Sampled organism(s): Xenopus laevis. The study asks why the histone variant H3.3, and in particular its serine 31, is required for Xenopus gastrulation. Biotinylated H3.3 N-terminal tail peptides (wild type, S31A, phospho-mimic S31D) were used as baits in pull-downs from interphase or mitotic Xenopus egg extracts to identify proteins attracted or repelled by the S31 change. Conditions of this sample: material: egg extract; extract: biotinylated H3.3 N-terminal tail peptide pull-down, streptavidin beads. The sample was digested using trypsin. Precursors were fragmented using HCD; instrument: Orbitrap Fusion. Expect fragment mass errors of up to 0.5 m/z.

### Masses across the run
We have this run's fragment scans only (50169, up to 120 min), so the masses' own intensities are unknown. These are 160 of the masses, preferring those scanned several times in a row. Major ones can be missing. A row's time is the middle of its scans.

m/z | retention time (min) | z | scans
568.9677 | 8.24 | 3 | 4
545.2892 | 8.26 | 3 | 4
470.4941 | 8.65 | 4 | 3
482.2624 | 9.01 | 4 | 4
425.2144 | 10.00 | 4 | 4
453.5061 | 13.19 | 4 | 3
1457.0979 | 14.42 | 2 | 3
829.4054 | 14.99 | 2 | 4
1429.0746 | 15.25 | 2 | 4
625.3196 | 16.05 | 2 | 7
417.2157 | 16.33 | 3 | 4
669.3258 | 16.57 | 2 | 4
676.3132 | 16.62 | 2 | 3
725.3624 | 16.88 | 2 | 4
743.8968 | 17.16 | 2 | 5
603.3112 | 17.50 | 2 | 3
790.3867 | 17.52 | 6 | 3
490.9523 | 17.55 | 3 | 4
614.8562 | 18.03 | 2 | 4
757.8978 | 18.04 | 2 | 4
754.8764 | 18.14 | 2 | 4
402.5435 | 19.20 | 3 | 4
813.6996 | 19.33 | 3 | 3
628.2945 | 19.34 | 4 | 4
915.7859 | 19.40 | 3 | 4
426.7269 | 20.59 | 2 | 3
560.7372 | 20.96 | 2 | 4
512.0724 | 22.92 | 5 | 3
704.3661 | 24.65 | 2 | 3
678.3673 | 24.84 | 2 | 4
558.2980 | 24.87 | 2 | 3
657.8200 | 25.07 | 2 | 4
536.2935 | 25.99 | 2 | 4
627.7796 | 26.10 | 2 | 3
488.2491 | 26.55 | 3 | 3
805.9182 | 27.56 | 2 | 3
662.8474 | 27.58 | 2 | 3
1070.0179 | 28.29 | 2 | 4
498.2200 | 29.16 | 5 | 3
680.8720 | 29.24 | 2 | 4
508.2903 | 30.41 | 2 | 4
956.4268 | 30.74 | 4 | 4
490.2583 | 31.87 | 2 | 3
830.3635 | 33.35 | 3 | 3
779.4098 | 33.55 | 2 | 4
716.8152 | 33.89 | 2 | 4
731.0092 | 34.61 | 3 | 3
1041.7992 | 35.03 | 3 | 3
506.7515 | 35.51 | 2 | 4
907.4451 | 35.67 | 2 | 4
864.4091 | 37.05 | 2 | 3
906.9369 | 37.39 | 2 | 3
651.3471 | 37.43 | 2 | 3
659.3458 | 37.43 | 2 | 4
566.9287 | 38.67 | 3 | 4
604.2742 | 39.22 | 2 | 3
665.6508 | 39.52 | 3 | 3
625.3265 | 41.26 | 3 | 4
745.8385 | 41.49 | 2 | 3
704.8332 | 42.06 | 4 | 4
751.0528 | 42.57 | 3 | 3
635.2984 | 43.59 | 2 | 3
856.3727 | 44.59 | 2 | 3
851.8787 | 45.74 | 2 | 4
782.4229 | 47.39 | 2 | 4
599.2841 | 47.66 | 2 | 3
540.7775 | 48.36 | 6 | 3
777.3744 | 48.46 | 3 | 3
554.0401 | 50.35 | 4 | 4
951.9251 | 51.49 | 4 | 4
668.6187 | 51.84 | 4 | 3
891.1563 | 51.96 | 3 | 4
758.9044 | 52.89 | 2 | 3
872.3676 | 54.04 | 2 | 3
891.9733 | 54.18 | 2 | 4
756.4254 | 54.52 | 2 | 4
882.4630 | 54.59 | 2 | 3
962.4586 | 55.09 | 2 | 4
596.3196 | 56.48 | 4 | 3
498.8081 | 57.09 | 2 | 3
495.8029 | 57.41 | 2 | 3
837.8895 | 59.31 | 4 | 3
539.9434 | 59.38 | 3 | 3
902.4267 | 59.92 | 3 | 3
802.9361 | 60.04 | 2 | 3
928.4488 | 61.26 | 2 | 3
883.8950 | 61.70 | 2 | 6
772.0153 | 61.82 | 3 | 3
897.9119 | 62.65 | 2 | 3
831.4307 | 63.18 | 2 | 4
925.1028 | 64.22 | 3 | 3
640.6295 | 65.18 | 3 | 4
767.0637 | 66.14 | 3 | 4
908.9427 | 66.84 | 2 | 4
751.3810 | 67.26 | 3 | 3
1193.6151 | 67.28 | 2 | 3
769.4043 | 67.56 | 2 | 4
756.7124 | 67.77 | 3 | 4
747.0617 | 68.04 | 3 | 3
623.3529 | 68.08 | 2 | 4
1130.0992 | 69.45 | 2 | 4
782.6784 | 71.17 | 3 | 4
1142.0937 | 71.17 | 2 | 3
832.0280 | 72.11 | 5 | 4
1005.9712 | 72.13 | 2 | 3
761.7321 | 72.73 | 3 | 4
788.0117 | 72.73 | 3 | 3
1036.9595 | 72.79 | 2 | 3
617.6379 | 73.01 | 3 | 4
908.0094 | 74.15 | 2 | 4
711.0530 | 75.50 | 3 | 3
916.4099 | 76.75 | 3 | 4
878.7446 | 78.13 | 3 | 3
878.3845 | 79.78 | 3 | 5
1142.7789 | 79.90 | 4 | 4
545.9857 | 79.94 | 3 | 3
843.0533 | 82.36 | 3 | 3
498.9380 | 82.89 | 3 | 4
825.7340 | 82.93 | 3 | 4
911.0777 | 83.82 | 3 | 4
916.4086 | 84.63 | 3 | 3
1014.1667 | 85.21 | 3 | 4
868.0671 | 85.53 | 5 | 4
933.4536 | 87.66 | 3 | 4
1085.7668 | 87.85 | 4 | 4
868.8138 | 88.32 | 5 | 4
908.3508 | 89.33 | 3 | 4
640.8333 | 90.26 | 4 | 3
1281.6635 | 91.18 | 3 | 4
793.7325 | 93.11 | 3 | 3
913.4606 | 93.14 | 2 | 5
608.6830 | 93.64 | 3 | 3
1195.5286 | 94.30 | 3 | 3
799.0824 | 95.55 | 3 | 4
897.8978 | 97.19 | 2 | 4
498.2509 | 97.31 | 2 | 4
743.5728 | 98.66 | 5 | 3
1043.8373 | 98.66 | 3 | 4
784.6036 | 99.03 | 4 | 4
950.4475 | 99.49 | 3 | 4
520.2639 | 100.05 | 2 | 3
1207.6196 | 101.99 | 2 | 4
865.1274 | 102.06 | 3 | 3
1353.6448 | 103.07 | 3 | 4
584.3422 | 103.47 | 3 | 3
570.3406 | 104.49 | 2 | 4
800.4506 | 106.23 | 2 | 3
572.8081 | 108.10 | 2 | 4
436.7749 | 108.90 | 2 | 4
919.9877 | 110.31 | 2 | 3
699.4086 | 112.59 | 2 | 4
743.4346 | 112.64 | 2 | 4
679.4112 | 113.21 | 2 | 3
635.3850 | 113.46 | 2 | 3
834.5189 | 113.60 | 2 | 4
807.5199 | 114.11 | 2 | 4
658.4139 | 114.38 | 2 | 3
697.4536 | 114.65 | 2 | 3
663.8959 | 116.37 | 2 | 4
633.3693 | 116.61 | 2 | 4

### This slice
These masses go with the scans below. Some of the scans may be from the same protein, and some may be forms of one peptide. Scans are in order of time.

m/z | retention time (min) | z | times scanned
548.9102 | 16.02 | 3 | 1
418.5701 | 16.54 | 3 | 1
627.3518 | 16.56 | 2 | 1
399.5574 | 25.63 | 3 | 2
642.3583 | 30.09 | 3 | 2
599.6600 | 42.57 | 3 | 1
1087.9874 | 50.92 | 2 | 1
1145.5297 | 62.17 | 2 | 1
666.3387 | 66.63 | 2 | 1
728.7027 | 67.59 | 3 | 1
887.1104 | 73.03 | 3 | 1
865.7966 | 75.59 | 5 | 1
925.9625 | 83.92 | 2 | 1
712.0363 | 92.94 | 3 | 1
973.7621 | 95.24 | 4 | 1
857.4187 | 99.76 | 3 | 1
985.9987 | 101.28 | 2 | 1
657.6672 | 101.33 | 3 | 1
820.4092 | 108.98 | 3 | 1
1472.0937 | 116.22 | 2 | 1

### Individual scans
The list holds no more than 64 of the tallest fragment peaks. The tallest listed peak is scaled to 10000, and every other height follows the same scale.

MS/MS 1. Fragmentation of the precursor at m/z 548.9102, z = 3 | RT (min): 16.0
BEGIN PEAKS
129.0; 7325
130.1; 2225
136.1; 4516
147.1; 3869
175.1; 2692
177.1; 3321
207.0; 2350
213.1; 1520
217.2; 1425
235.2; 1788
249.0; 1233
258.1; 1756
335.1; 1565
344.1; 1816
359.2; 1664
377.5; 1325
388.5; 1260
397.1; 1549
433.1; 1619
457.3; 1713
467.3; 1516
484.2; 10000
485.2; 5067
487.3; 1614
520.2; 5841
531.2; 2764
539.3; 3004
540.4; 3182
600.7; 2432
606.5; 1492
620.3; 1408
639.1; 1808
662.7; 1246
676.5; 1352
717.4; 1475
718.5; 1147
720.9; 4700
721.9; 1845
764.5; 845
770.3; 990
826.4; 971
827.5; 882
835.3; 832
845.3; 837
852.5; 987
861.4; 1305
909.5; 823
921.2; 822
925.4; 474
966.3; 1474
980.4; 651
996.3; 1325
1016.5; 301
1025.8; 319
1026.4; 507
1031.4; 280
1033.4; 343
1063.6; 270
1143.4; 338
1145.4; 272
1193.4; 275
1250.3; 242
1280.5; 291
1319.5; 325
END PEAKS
Identified fragments: {"175.1": "y1", "433.1": "y4", "217.2": "y4++", "676.5": "y6", "388.5": "y10+++", "720.9": "y12++", "1026.4": "b9", "1145.4": "y10-NH3", "177.1": "a2", "639.1": "b5 or y11++", "136.1": "Imm-Y"}
Call: GFYDRENSGWNSGR
Confidence in the match: very likely
Protein: Putative ATP-dependent RNA helicase an3 (an3, P24346)

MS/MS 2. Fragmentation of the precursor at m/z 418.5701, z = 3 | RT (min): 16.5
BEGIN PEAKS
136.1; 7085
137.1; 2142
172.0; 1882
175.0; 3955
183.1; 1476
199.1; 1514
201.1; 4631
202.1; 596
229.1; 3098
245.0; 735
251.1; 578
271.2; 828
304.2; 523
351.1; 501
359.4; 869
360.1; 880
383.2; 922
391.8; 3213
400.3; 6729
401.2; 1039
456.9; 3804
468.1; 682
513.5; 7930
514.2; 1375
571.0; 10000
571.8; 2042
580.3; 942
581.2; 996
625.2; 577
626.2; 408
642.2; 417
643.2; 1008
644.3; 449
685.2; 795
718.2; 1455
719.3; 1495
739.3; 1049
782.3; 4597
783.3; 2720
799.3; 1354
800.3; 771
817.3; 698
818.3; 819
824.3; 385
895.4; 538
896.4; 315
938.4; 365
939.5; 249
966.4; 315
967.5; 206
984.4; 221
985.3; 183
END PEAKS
Identified fragments: {"175.0": "y1", "304.2": "y2", "799.3": "y6", "400.3": "y6++", "456.9": "y7++", "513.5": "y8++", "571.0": "y9++", "229.1": "b2", "685.2": "y5-NH3", "895.4": "y7-NH3", "201.1": "a2", "800.3": "y6 13C", "896.4": "y7-NH3 13C"}
Call: IDIIPNRQER
Confidence in the match: near certain
Protein: a variant or close relative of Heat shock cognate protein HSP 90-beta (hsp90ab1, Q6AZV1)

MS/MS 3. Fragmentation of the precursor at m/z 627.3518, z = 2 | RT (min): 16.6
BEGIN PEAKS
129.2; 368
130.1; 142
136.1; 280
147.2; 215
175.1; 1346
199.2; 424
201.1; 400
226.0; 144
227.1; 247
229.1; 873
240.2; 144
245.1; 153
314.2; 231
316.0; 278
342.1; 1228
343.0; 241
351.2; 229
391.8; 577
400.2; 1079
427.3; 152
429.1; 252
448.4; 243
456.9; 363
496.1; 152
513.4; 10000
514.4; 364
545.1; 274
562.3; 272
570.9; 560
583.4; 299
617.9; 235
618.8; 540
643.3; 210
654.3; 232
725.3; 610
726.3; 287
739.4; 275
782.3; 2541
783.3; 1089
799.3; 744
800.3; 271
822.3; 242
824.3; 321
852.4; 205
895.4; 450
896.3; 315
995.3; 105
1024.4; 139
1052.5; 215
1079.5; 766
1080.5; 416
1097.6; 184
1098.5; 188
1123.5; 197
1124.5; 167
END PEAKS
The same neutral mass as scan 2, at another charge and at about the same time. Recurring here: that scan's b2, y1, y6, y6++, y8++ and y9++.
Identified fragments: {"175.1": "y1", "799.3": "y6", "400.2": "y6++", "513.4": "y8++", "570.9": "y9++", "229.1": "b2", "342.1": "b3", "822.3": "b7", "1079.5": "b9", "782.3": "y6-NH3", "895.4": "y7-NH3", "1123.5": "y9-NH3", "201.1": "a2", "314.2": "a3", "783.3": "y6-NH3 13C", "800.3": "y6 13C", "896.3": "y7-NH3 13C", "1080.5": "b9 13C", "1124.5": "y9-NH3 13C"}
Call: IDIIPNRQER
Confidence in the match: near certain
Protein: a variant or close relative of Heat shock cognate protein HSP 90-beta (hsp90ab1, Q6AZV1)

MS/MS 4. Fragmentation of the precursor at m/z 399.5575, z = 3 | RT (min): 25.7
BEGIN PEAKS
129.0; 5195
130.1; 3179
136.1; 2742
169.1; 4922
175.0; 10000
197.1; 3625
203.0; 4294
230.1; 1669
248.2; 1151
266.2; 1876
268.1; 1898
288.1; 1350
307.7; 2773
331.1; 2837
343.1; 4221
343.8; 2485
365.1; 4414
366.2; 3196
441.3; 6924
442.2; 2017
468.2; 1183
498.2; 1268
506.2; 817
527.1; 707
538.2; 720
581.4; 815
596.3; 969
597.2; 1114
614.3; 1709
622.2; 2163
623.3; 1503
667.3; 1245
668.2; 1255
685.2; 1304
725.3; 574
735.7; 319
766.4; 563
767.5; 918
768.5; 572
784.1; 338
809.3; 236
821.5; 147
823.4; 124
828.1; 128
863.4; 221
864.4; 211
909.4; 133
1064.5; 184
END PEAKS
Identified fragments: {"175.0": "y1", "331.1": "y2", "614.3": "y5", "307.7": "y5++", "685.2": "y6", "343.1": "y6++", "441.3": "y8++", "498.2": "y9++", "203.0": "b2", "596.3": "y5-H2O", "597.2": "y5-NH3", "667.3": "y6-H2O", "766.4": "y7-H2O", "863.4": "y8-H2O", "288.1": "a3"}
Call: MALPVAPADRR
Confidence in the match: near certain
Protein: Eukaryotic translation initiation factor 4E type 3-B (eif4e3-b, Q6NU27)

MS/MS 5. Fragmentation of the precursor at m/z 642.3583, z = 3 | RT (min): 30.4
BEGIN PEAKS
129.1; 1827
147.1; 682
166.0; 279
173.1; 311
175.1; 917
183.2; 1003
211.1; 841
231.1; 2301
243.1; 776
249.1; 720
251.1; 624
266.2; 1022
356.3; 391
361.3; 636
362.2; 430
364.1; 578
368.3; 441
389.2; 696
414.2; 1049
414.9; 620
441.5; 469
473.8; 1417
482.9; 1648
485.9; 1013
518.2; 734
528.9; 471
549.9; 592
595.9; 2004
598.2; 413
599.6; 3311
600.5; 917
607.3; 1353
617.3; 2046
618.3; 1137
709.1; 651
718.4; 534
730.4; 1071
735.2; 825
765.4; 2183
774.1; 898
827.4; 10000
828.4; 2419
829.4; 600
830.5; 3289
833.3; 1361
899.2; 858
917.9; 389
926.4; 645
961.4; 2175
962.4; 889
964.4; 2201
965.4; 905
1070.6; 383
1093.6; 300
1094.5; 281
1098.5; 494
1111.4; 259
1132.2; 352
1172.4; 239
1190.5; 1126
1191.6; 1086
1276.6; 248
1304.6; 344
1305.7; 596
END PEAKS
Identified fragments: {"175.1": "y1", "389.2": "y3", "518.2": "y4", "617.3": "y5", "730.4": "y6", "827.4": "y7", "414.2": "y7++", "964.4": "y8", "482.9": "y8++", "1093.6": "y9", "1190.5": "y10", "595.9": "y10++", "1304.6": "y11", "774.1": "y13++", "830.5": "y14++", "899.2": "y15++", "599.6": "y15+++", "266.2": "b2", "735.2": "b6", "368.3": "b6++", "961.4": "b8", "1098.5": "b9", "549.9": "b9++", "598.2": "b10++", "249.1": "b2-NH3", "361.3": "b3-H2O", "718.4": "b6-NH3", "765.4": "y13-NH3++ or y13-H2O++", "828.4": "y7 13C", "962.4": "b8 13C", "965.4": "y8 13C"}
Call: KHLEINPEHPIVETLR
Confidence in the match: near certain
Protein: Heat shock cognate protein HSP 90-beta (hsp90ab1, Q6AZV1)

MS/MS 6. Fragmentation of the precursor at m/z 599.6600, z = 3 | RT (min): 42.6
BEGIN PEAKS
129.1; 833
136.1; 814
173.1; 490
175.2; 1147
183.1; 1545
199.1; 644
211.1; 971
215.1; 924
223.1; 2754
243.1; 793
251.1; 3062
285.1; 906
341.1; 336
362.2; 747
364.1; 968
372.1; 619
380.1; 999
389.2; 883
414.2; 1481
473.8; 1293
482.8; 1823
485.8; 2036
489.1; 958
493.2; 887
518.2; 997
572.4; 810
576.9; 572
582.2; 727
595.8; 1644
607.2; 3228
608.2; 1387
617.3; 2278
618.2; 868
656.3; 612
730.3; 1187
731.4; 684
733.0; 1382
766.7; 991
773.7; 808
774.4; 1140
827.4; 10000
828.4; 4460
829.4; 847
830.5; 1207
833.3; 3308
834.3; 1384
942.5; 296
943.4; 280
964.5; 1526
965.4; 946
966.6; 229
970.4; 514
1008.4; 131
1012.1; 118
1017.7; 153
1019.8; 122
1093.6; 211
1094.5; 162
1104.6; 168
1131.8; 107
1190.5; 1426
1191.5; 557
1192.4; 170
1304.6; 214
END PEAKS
Relative to scan 5, this peptide measures about 128.09 Da lighter. Shared peaks include scan 5's y8, y8++, y9, y10, y10++, y11, y13++ and y14++. Shifted by that mass, divided by the ion's charge: that scan's b6 to 607.2 (b5 here), b8 to 833.3 (b7 here), b9 to 970.4 (b8 here), b9++ to 485.8 (b8++ here).
Identified fragments: {"175.2": "y1", "389.2": "y3", "518.2": "y4", "617.3": "y5", "730.3": "y6", "827.4": "y7", "414.2": "y7++", "964.5": "y8", "482.8": "y8++", "1093.6": "y9", "1190.5": "y10", "595.8": "y10++", "1304.6": "y11", "774.4": "y13++", "830.5": "y14++", "251.1": "b2", "380.1": "b3", "493.2": "b4", "607.2": "b5", "833.3": "b7", "970.4": "b8", "485.8": "b8++", "372.1": "y3-NH3", "362.2": "b3-H2O", "223.1": "a2", "608.2": "b5 13C", "618.2": "y5 13C", "731.4": "y6 13C", "828.4": "y7 13C", "834.3": "b7 13C", "965.4": "y8 13C", "1094.5": "y9 13C", "1191.5": "y10 13C"}
Call: HLEINPEHPIVETLR
Confidence in the match: near certain
Protein: Heat shock cognate protein HSP 90-beta (hsp90ab1, Q6AZV1)

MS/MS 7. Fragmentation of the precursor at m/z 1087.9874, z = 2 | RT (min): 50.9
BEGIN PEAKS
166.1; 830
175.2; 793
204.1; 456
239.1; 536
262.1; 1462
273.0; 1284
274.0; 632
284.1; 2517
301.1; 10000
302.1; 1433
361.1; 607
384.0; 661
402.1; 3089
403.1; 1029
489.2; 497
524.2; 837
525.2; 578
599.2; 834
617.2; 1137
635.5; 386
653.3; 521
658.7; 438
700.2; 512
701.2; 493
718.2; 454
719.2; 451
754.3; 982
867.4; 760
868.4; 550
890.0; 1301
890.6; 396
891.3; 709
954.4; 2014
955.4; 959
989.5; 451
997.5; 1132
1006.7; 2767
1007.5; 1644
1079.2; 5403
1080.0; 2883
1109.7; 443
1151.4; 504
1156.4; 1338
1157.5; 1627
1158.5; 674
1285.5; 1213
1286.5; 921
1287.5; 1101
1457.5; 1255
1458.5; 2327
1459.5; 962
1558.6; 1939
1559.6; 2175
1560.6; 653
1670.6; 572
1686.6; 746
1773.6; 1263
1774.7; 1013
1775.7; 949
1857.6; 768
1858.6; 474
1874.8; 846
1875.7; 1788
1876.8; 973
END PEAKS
Identified fragments: {"175.2": "y1", "262.1": "y2", "361.1": "y3", "524.2": "y4", "653.3": "y5", "754.3": "y6", "867.4": "y7", "954.4": "y8", "1156.4": "y10", "1285.5": "y11", "1457.5": "y13", "1558.6": "y14", "1686.6": "y15", "1773.6": "y16", "1874.8": "y17", "1006.7": "y18++", "301.1": "b2", "402.1": "b3", "489.2": "b4", "617.2": "b5", "718.2": "b6", "1857.6": "y17-NH3", "997.5": "y18-H2O++", "384.0": "b3-H2O", "599.2": "b5-H2O", "700.2": "b6-H2O", "273.0": "a2", "1079.2": "parent-H2O++", "403.1": "b3 13C", "955.4": "y8 13C", "1286.5": "y11 13C", "1559.6": "y14 13C", "1774.7": "y16 13C", "1858.6": "y17-NH3 13C"}
Call: YHTSQTGDEMASLTEYVSR
Confidence in the match: near certain
Protein: Heat shock cognate protein HSP 90-beta (hsp90ab1, Q6AZV1)

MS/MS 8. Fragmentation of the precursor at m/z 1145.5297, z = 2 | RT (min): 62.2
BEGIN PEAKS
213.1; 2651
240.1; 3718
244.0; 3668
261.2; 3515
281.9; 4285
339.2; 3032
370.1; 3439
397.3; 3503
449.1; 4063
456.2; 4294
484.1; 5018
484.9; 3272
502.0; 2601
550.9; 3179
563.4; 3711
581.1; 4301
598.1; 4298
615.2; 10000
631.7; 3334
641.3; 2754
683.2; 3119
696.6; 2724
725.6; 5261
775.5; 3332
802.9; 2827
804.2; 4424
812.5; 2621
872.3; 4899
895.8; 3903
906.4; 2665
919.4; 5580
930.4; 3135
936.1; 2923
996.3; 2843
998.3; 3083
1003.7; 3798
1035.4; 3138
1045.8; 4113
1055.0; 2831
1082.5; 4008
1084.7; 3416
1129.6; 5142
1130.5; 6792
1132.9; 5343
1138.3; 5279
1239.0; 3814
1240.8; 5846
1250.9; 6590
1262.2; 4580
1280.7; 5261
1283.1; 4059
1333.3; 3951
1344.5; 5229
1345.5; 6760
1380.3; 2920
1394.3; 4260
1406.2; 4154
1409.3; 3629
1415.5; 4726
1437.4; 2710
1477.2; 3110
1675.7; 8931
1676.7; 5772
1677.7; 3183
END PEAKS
Identified fragments: {"641.3": "y5", "804.2": "y6", "919.4": "y7", "1129.6": "y9", "1344.5": "y11", "1415.5": "y12", "1675.7": "y14", "502.0": "b5", "615.2": "b6", "370.1": "b4-H2O", "484.1": "b5-H2O", "598.1": "b6-NH3", "1676.7": "y14 13C"}
Call: NGSENLPYASQPIDYYTETK
Confidence in the match: very likely
Protein: Sterol-4-alpha-carboxylate 3-dehydrogenase, decarboxylating (nsdhl.S, A0A1L8F399)

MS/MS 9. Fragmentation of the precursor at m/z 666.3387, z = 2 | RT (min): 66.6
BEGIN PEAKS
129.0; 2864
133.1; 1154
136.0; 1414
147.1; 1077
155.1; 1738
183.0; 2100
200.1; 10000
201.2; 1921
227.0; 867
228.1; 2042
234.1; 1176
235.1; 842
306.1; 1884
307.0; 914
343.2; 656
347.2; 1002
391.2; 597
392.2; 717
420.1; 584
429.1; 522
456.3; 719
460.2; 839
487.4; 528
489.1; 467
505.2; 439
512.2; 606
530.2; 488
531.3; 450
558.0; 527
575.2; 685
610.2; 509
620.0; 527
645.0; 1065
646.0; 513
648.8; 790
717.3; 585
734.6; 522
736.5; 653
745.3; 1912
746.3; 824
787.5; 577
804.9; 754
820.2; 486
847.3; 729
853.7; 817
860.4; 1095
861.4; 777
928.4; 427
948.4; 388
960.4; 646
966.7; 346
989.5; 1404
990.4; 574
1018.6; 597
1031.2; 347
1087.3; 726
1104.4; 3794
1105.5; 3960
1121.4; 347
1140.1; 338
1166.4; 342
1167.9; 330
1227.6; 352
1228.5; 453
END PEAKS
Identified fragments: {"147.1": "y1", "234.1": "y2", "347.2": "y3", "460.2": "y4", "575.2": "y5", "745.3": "y7", "860.4": "y8", "989.5": "y9", "1104.4": "y10", "228.1": "b2", "343.2": "b3", "129.0": "y1-H2O", "200.1": "a2", "746.3": "y7 13C", "861.4": "y8 13C", "990.4": "y9 13C"}
Call: NIDEDGLDLLSK
Confidence in the match: near certain
Protein: Cyclin-dependent kinase 1-B (cdk1-b, P24033)

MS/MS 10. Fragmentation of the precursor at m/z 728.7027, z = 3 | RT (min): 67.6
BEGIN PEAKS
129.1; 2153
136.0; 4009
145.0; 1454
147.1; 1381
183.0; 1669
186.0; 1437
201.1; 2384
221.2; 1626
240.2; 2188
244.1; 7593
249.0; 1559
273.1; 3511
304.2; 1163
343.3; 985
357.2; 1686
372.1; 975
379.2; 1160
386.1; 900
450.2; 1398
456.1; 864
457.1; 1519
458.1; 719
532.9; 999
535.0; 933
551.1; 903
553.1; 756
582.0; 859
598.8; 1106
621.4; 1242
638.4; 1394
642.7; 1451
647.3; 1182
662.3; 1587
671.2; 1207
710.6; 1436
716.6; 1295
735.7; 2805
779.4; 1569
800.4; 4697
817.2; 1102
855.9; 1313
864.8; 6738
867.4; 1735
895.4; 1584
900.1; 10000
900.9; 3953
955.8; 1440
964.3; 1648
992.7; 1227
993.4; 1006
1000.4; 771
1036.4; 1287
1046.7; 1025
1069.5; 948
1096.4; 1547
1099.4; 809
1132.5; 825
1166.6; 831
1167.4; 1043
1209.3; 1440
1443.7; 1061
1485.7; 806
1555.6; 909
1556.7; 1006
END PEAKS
Identified fragments: {"147.1": "y1", "244.1": "y2", "357.2": "y3", "671.2": "y6", "1069.5": "y10", "1166.6": "y11", "735.7": "y13++", "864.8": "y15++", "900.1": "y16++", "964.3": "y17++", "992.7": "y18++", "1036.4": "y19++", "201.1": "b2", "386.1": "b4", "457.1": "b5", "129.1": "y1-H2O", "183.0": "b2-H2O", "240.2": "b3-H2O", "1000.4": "b9-H2O", "598.8": "b11-H2O++", "662.3": "y12++ or y18+++"}
Call: (+42.01)-ASGQAEEFRPVELGGQELPK
Confidence in the match: near certain
Protein: MGC68514 protein (tprg1.L, Q6P416)

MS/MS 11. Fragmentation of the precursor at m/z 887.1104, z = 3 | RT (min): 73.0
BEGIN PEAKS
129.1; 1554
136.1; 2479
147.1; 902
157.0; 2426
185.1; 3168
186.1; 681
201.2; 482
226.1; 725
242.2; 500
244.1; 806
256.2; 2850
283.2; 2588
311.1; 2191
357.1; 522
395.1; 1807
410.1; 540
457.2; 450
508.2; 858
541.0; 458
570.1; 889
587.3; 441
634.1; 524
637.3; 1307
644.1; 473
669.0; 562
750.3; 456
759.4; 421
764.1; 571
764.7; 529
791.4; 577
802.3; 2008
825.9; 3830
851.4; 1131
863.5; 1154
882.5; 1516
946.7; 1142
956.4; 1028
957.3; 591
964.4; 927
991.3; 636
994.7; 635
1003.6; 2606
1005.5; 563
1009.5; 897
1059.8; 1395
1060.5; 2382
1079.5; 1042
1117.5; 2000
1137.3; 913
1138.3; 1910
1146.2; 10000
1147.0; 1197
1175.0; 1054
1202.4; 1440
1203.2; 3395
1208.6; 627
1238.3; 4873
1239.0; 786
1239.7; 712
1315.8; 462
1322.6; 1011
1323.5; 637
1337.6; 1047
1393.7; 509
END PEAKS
Identified fragments: {"147.1": "y1", "395.1": "y3", "508.2": "y4", "750.3": "y6", "851.4": "y7", "964.4": "y8", "1079.5": "y9", "1208.6": "y10", "1322.6": "y11", "1393.7": "y12", "825.9": "y14++", "1175.0": "y21++", "311.1": "b2", "410.1": "b3", "637.3": "b5", "791.4": "b7", "1009.5": "b9", "1337.6": "b12", "129.1": "y1-H2O", "1239.7": "y22-H2O++", "1003.6": "b18-H2O++ or y18-NH3++", "1323.5": "y11 13C"}
Call: YFVARPGAFEQANEDLTNQIFTK
Confidence in the match: near certain
Protein: MGC68514 protein (tprg1.L, Q6P416)

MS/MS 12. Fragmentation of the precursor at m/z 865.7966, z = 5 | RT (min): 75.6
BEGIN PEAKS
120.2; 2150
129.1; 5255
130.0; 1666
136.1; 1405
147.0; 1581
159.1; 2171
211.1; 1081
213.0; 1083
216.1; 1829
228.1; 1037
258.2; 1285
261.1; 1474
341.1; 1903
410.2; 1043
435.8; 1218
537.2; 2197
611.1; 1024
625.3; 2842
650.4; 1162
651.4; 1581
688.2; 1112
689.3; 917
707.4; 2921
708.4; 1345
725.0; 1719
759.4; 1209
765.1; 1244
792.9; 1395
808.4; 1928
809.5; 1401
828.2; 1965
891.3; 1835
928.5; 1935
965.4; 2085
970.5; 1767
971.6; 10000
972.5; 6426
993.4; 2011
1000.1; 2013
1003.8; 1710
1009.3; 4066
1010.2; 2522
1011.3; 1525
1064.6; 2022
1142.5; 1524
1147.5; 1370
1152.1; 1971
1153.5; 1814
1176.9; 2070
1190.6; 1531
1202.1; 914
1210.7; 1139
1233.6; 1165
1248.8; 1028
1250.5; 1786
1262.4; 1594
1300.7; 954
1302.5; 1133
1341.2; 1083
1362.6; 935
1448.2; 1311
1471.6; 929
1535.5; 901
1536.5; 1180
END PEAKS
Identified fragments: {"147.0": "y1", "537.2": "y4", "650.4": "y5", "707.4": "y6", "808.4": "y7", "1153.5": "y11", "1300.7": "y12", "1142.5": "y20++", "1147.5": "b9", "1262.4": "b10", "725.0": "b11++", "1535.5": "b12", "971.6": "b24+++", "129.1": "y1-H2O", "928.5": "b23+++ or b15-H2O++", "1009.3": "b25+++ or y9", "159.1": "Imm-W", "708.4": "y6 13C"}
Call: WSDERNDEDDWSKPLAPNDRVEQELFSGSNTGINFEK
Confidence in the match: near certain
Protein: a variant or close relative of Putative ATP-dependent RNA helicase an3 (an3, P24346)

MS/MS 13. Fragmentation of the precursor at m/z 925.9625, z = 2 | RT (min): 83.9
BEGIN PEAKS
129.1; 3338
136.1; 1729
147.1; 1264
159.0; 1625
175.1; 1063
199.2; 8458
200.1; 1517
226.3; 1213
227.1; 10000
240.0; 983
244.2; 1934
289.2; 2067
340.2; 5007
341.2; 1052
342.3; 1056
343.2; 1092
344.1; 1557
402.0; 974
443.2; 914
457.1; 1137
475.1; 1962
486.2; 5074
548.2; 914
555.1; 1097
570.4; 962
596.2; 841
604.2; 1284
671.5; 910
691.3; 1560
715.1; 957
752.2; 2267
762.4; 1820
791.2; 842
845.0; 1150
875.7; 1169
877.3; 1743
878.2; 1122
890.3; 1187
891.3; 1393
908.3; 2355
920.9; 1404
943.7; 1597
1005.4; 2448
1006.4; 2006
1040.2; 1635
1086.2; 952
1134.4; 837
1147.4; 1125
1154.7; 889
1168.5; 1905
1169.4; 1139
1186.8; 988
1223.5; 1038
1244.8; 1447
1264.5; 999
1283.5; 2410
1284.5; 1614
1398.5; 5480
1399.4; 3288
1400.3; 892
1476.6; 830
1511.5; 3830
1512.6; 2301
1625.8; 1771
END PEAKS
Identified fragments: {"147.1": "y1", "289.2": "y3", "475.1": "y4", "604.2": "y5", "691.3": "y6", "762.4": "y7", "890.3": "y8", "1005.4": "y9", "1168.5": "y10", "1283.5": "y11", "1398.5": "y12", "1511.5": "y13", "227.1": "b2", "340.2": "b3", "129.1": "y1-H2O", "457.1": "y4-H2O", "199.2": "a2", "136.1": "Imm-Y", "159.0": "Imm-W", "1169.4": "y10 13C", "1284.5": "y11 13C", "1399.4": "y12 13C", "1512.6": "y13 13C"}
Call: LIILDDYDQASEWAAK
Confidence in the match: near certain
Protein: Glucosamine-6-phosphate isomerase (gnpda1.S, A0A1L8GVA6)

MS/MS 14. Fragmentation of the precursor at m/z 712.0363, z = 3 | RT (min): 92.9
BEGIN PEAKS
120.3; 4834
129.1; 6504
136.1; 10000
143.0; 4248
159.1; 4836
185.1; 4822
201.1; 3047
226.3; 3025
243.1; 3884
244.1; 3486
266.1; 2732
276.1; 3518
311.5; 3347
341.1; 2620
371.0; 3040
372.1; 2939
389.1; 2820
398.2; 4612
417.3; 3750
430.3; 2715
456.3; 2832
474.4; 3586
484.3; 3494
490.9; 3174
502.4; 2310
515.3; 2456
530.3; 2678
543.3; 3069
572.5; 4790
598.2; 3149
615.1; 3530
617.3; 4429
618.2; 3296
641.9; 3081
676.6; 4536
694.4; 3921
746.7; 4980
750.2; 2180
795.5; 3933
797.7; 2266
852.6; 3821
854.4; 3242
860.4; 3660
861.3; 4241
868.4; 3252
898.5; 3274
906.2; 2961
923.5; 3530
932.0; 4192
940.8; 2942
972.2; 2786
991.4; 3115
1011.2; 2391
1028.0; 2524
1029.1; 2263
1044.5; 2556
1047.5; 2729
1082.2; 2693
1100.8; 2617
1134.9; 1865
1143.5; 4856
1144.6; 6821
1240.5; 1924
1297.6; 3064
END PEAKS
Identified fragments: {"417.3": "y3", "530.3": "y4", "266.1": "y4++", "617.3": "y5", "860.4": "y7", "1143.5": "y10", "572.5": "y10++", "276.1": "b2", "389.1": "b3", "502.4": "b4", "991.4": "b8", "484.3": "b4-H2O", "120.3": "Imm-F"}
Call: QFLILNDFPSVNESINQR
Confidence in the match: near certain
Protein: Mediator of RNA polymerase II transcription subunit 22 (med22, Q6GQ95)

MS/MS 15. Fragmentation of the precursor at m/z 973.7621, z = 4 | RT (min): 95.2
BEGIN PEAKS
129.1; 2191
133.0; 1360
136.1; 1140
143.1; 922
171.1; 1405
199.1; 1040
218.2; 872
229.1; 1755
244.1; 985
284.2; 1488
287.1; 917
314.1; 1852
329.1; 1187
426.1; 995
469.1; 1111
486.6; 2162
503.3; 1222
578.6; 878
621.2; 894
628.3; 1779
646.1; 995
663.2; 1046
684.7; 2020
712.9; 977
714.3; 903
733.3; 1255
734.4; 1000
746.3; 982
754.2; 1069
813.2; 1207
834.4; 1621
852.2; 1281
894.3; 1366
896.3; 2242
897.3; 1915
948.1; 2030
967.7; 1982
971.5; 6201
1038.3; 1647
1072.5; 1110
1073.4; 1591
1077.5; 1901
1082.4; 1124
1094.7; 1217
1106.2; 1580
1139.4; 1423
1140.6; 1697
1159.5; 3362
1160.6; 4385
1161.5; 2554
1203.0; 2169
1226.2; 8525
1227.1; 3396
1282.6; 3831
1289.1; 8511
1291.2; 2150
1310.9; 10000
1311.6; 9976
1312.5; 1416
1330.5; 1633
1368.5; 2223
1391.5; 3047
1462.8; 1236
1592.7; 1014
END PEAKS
Identified fragments: {"218.2": "y2", "503.3": "y5", "971.5": "y9", "1072.5": "y10", "1159.5": "y11", "1077.5": "y20++", "129.1": "b2", "733.3": "b7", "896.3": "b8", "628.3": "b11++", "684.7": "b12++", "948.1": "b16++", "1282.6": "b22++", "1310.9": "b23++", "1311.6": "y13-H2O", "1139.4": "b10-NH3", "1094.7": "b19-H2O++", "1368.5": "b12 or y25++", "136.1": "Imm-Y", "1312.5": "y13-H2O 13C"}
Call: AGPHKEIYPYVIQELRPTLDELGISTPEELGLDKA
Confidence in the match: near certain
Protein: Cytochrome c oxidase subunit 5A, mitochondrial (XELAEV_18018062mg, A0A974DED0)

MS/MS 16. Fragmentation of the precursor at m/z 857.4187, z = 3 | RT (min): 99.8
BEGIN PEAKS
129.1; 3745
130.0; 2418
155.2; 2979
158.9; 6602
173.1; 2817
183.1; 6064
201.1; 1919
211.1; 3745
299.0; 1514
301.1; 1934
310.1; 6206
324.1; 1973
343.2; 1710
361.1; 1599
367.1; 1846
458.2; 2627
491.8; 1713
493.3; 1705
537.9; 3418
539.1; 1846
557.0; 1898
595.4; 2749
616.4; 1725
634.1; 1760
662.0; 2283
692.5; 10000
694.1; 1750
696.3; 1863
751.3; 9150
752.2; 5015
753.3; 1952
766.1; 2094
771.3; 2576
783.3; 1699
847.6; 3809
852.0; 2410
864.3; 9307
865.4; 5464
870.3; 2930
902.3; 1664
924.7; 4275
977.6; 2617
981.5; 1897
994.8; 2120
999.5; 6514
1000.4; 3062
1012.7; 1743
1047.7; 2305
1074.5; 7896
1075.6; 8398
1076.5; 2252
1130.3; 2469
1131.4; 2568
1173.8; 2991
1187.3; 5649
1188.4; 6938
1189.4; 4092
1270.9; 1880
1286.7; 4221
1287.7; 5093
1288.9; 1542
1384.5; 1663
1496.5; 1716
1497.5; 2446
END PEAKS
Identified fragments: {"183.1": "y3++", "694.1": "y6", "751.3": "y7", "864.3": "y8", "977.6": "y9", "1074.5": "y10", "537.9": "y10++", "1286.7": "y12", "692.5": "y13++", "1012.7": "y19++", "361.1": "b3", "634.1": "b5", "771.3": "b6", "870.3": "b7", "999.5": "b8", "1130.3": "b9", "1187.3": "b10", "1496.5": "b13", "129.1": "y1-H2O", "343.2": "b3-H2O", "595.4": "y5 or y11++", "158.9": "Imm-W", "752.2": "y7 13C", "865.4": "y8 13C", "1000.4": "b8 13C"}
Call: SSWWSHVEMGPPDPILGVTEAFK
Confidence in the match: near certain
Protein: Aspartate aminotransferase (got2.L, Q7SZS3)

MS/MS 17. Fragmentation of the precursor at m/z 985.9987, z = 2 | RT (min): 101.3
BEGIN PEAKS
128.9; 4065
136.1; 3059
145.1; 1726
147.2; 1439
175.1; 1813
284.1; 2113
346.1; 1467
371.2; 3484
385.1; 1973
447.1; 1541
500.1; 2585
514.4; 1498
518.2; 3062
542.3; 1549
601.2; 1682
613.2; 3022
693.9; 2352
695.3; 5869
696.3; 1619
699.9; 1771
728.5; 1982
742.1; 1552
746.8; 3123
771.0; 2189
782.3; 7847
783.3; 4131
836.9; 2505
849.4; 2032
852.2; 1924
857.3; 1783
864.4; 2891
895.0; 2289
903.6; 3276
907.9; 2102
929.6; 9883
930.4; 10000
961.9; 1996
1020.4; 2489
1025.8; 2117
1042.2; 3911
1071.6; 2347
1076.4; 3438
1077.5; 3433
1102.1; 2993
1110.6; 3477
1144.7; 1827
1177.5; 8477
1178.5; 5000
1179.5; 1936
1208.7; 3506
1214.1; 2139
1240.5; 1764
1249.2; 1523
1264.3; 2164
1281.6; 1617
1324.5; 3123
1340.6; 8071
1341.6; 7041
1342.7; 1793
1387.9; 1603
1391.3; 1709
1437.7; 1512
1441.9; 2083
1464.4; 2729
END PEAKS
Identified fragments: {"175.1": "y1", "371.2": "y3", "695.3": "y6", "782.3": "y7", "1076.4": "y9", "1177.5": "y10", "1340.6": "y11", "518.2": "b5", "284.1": "b3-H2O", "385.1": "b4-H2O", "500.1": "b5-H2O", "613.2": "b6-H2O", "145.1": "a2", "136.1": "Imm-Y", "696.3": "y6 13C", "783.3": "y7 13C", "1178.5": "y10 13C", "1341.6": "y11 13C"}
Call: ATETDIYTFFSPLNPVR
Confidence in the match: near certain
Protein: Heterogeneous nuclear ribonucleoprotein H1 L homeolog (hnrnph1.L, Q6DD57)

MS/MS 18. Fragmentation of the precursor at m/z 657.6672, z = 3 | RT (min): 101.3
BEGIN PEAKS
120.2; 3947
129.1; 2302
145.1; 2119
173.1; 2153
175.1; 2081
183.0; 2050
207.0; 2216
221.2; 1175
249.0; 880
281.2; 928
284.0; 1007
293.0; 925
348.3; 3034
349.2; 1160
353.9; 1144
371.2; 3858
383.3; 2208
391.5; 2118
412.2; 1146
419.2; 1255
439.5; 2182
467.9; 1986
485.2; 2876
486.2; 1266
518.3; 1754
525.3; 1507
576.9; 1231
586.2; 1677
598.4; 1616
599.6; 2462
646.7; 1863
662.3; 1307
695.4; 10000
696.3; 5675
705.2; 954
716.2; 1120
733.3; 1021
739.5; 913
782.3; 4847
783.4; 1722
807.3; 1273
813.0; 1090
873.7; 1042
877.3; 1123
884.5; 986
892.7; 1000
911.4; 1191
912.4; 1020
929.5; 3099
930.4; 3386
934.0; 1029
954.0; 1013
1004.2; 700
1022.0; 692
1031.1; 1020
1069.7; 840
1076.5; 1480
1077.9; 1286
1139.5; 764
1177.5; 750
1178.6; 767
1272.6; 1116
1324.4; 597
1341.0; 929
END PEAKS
Same neutral mass as scan 17, in a different charge state and at about the same time. The peaks in common include scan 17's b5, y1, y3, y6, y7, y9 and y10.
Identified fragments: {"175.1": "y1", "371.2": "y3", "485.2": "y4", "598.4": "y5", "695.4": "y6", "348.3": "y6++", "782.3": "y7", "929.5": "y8", "1076.5": "y9", "1177.5": "y10", "173.1": "b2", "518.3": "b5", "284.0": "b3-H2O", "586.2": "b10-H2O++", "145.1": "a2", "120.2": "Imm-F", "486.2": "y4 13C", "696.3": "y6 13C", "783.4": "y7 13C"}
Call: ATETDIYTFFSPLNPVR
Confidence in the match: near certain
Protein: Heterogeneous nuclear ribonucleoprotein H1 L homeolog (hnrnph1.L, Q6DD57)

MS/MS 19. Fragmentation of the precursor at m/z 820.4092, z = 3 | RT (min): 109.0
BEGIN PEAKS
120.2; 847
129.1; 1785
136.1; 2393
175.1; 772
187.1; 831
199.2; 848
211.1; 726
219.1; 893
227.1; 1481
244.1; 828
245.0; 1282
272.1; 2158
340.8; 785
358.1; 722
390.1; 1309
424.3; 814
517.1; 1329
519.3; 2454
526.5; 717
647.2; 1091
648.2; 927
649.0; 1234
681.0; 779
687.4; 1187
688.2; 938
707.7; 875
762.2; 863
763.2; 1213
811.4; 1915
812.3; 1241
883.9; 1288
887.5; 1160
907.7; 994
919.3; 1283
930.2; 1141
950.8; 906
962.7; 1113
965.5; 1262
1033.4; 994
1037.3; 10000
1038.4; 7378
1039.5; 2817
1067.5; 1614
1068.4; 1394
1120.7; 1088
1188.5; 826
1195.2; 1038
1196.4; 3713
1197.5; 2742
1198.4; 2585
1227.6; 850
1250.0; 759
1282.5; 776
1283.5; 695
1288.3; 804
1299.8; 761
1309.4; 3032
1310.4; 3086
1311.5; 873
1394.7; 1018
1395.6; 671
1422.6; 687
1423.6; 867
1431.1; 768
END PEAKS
Identified fragments: {"175.1": "y1", "211.1": "y3++", "811.4": "y6", "1037.3": "y8", "519.3": "y8++", "647.2": "b5", "762.2": "b6", "1067.5": "b9", "1196.4": "b10", "1309.4": "b11", "1422.6": "b12", "517.1": "y4-H2O", "120.2": "Imm-F", "136.1": "Imm-Y", "812.3": "y6 13C", "1038.4": "y8 13C", "1197.5": "b10 13C", "1310.4": "b11 13C"}
Call: RVFIMDSCDELIPEYLNFVR
Confidence in the match: near certain
Protein: Heat shock cognate protein HSP 90-beta (hsp90ab1, Q6AZV1)

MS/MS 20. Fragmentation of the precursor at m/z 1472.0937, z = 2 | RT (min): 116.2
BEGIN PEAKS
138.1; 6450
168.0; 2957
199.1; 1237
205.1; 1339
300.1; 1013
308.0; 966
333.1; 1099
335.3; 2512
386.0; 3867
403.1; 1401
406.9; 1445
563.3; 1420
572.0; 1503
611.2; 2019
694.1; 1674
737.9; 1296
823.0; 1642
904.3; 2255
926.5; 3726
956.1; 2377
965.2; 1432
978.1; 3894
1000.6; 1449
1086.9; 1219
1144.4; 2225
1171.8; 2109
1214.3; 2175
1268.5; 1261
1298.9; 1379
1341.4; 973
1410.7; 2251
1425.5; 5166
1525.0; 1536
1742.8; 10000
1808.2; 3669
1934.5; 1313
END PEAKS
Identified fragments: -
Call: unassigned

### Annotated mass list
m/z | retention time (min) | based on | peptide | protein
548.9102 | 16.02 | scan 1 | GFYDRENSGWNSGR | an3
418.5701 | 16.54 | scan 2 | IDIIPNRQER | a variant or close relative of hsp90ab1
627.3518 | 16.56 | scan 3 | IDIIPNRQER | a variant or close relative of hsp90ab1
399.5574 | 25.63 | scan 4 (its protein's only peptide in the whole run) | MALPVAPADRR | eif4e3-b (rests on one peptide)
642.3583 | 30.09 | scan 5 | KHLEINPEHPIVETLR | hsp90ab1
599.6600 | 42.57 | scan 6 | HLEINPEHPIVETLR | hsp90ab1
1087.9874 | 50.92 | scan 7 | YHTSQTGDEMASLTEYVSR | hsp90ab1
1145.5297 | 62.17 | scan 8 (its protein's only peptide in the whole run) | NGSENLPYASQPIDYYTETK | nsdhl.S (rests on one peptide)
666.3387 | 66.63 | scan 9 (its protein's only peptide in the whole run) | NIDEDGLDLLSK | cdk1-b (rests on one peptide)
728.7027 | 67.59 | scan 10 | (+42.01)-ASGQAEEFRPVELGGQELPK | tprg1.L
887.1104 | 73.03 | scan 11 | YFVARPGAFEQANEDLTNQIFTK | tprg1.L
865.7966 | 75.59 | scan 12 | WSDERNDEDDWSKPLAPNDRVEQELFSGSNTGINFEK | a variant or close relative of an3
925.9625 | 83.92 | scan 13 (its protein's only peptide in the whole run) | LIILDDYDQASEWAAK | gnpda1.S (rests on one peptide)
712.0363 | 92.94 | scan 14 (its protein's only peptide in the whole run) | QFLILNDFPSVNESINQR | med22 (rests on one peptide)
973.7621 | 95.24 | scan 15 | AGPHKEIYPYVIQELRPTLDELGISTPEELGLDKA | Cytochrome c oxidase subunit 5A, mitochondrial (A0A974DED0)
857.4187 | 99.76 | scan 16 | SSWWSHVEMGPPDPILGVTEAFK | got2.L
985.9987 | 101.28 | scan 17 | ATETDIYTFFSPLNPVR | hnrnph1.L
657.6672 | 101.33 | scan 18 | ATETDIYTFFSPLNPVR | hnrnph1.L
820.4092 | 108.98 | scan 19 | RVFIMDSCDELIPEYLNFVR | hsp90ab1
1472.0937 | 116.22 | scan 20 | unknown | -

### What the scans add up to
- Scans 1 and 12: 2 peptides of Putative ATP-dependent RNA helicase an3 (an3, P24346) or of its close relatives.
- Scans 2, 3, 5, 6, 7 and 19: 5 peptides of Heat shock cognate protein HSP 90-beta (hsp90ab1, Q6AZV1) or of its close relatives.
- Scans 10 and 11: 2 peptides of MGC68514 protein (tprg1.L, Q6P416). These scans cover residues 2-21 and 55-77 of its 264 residues.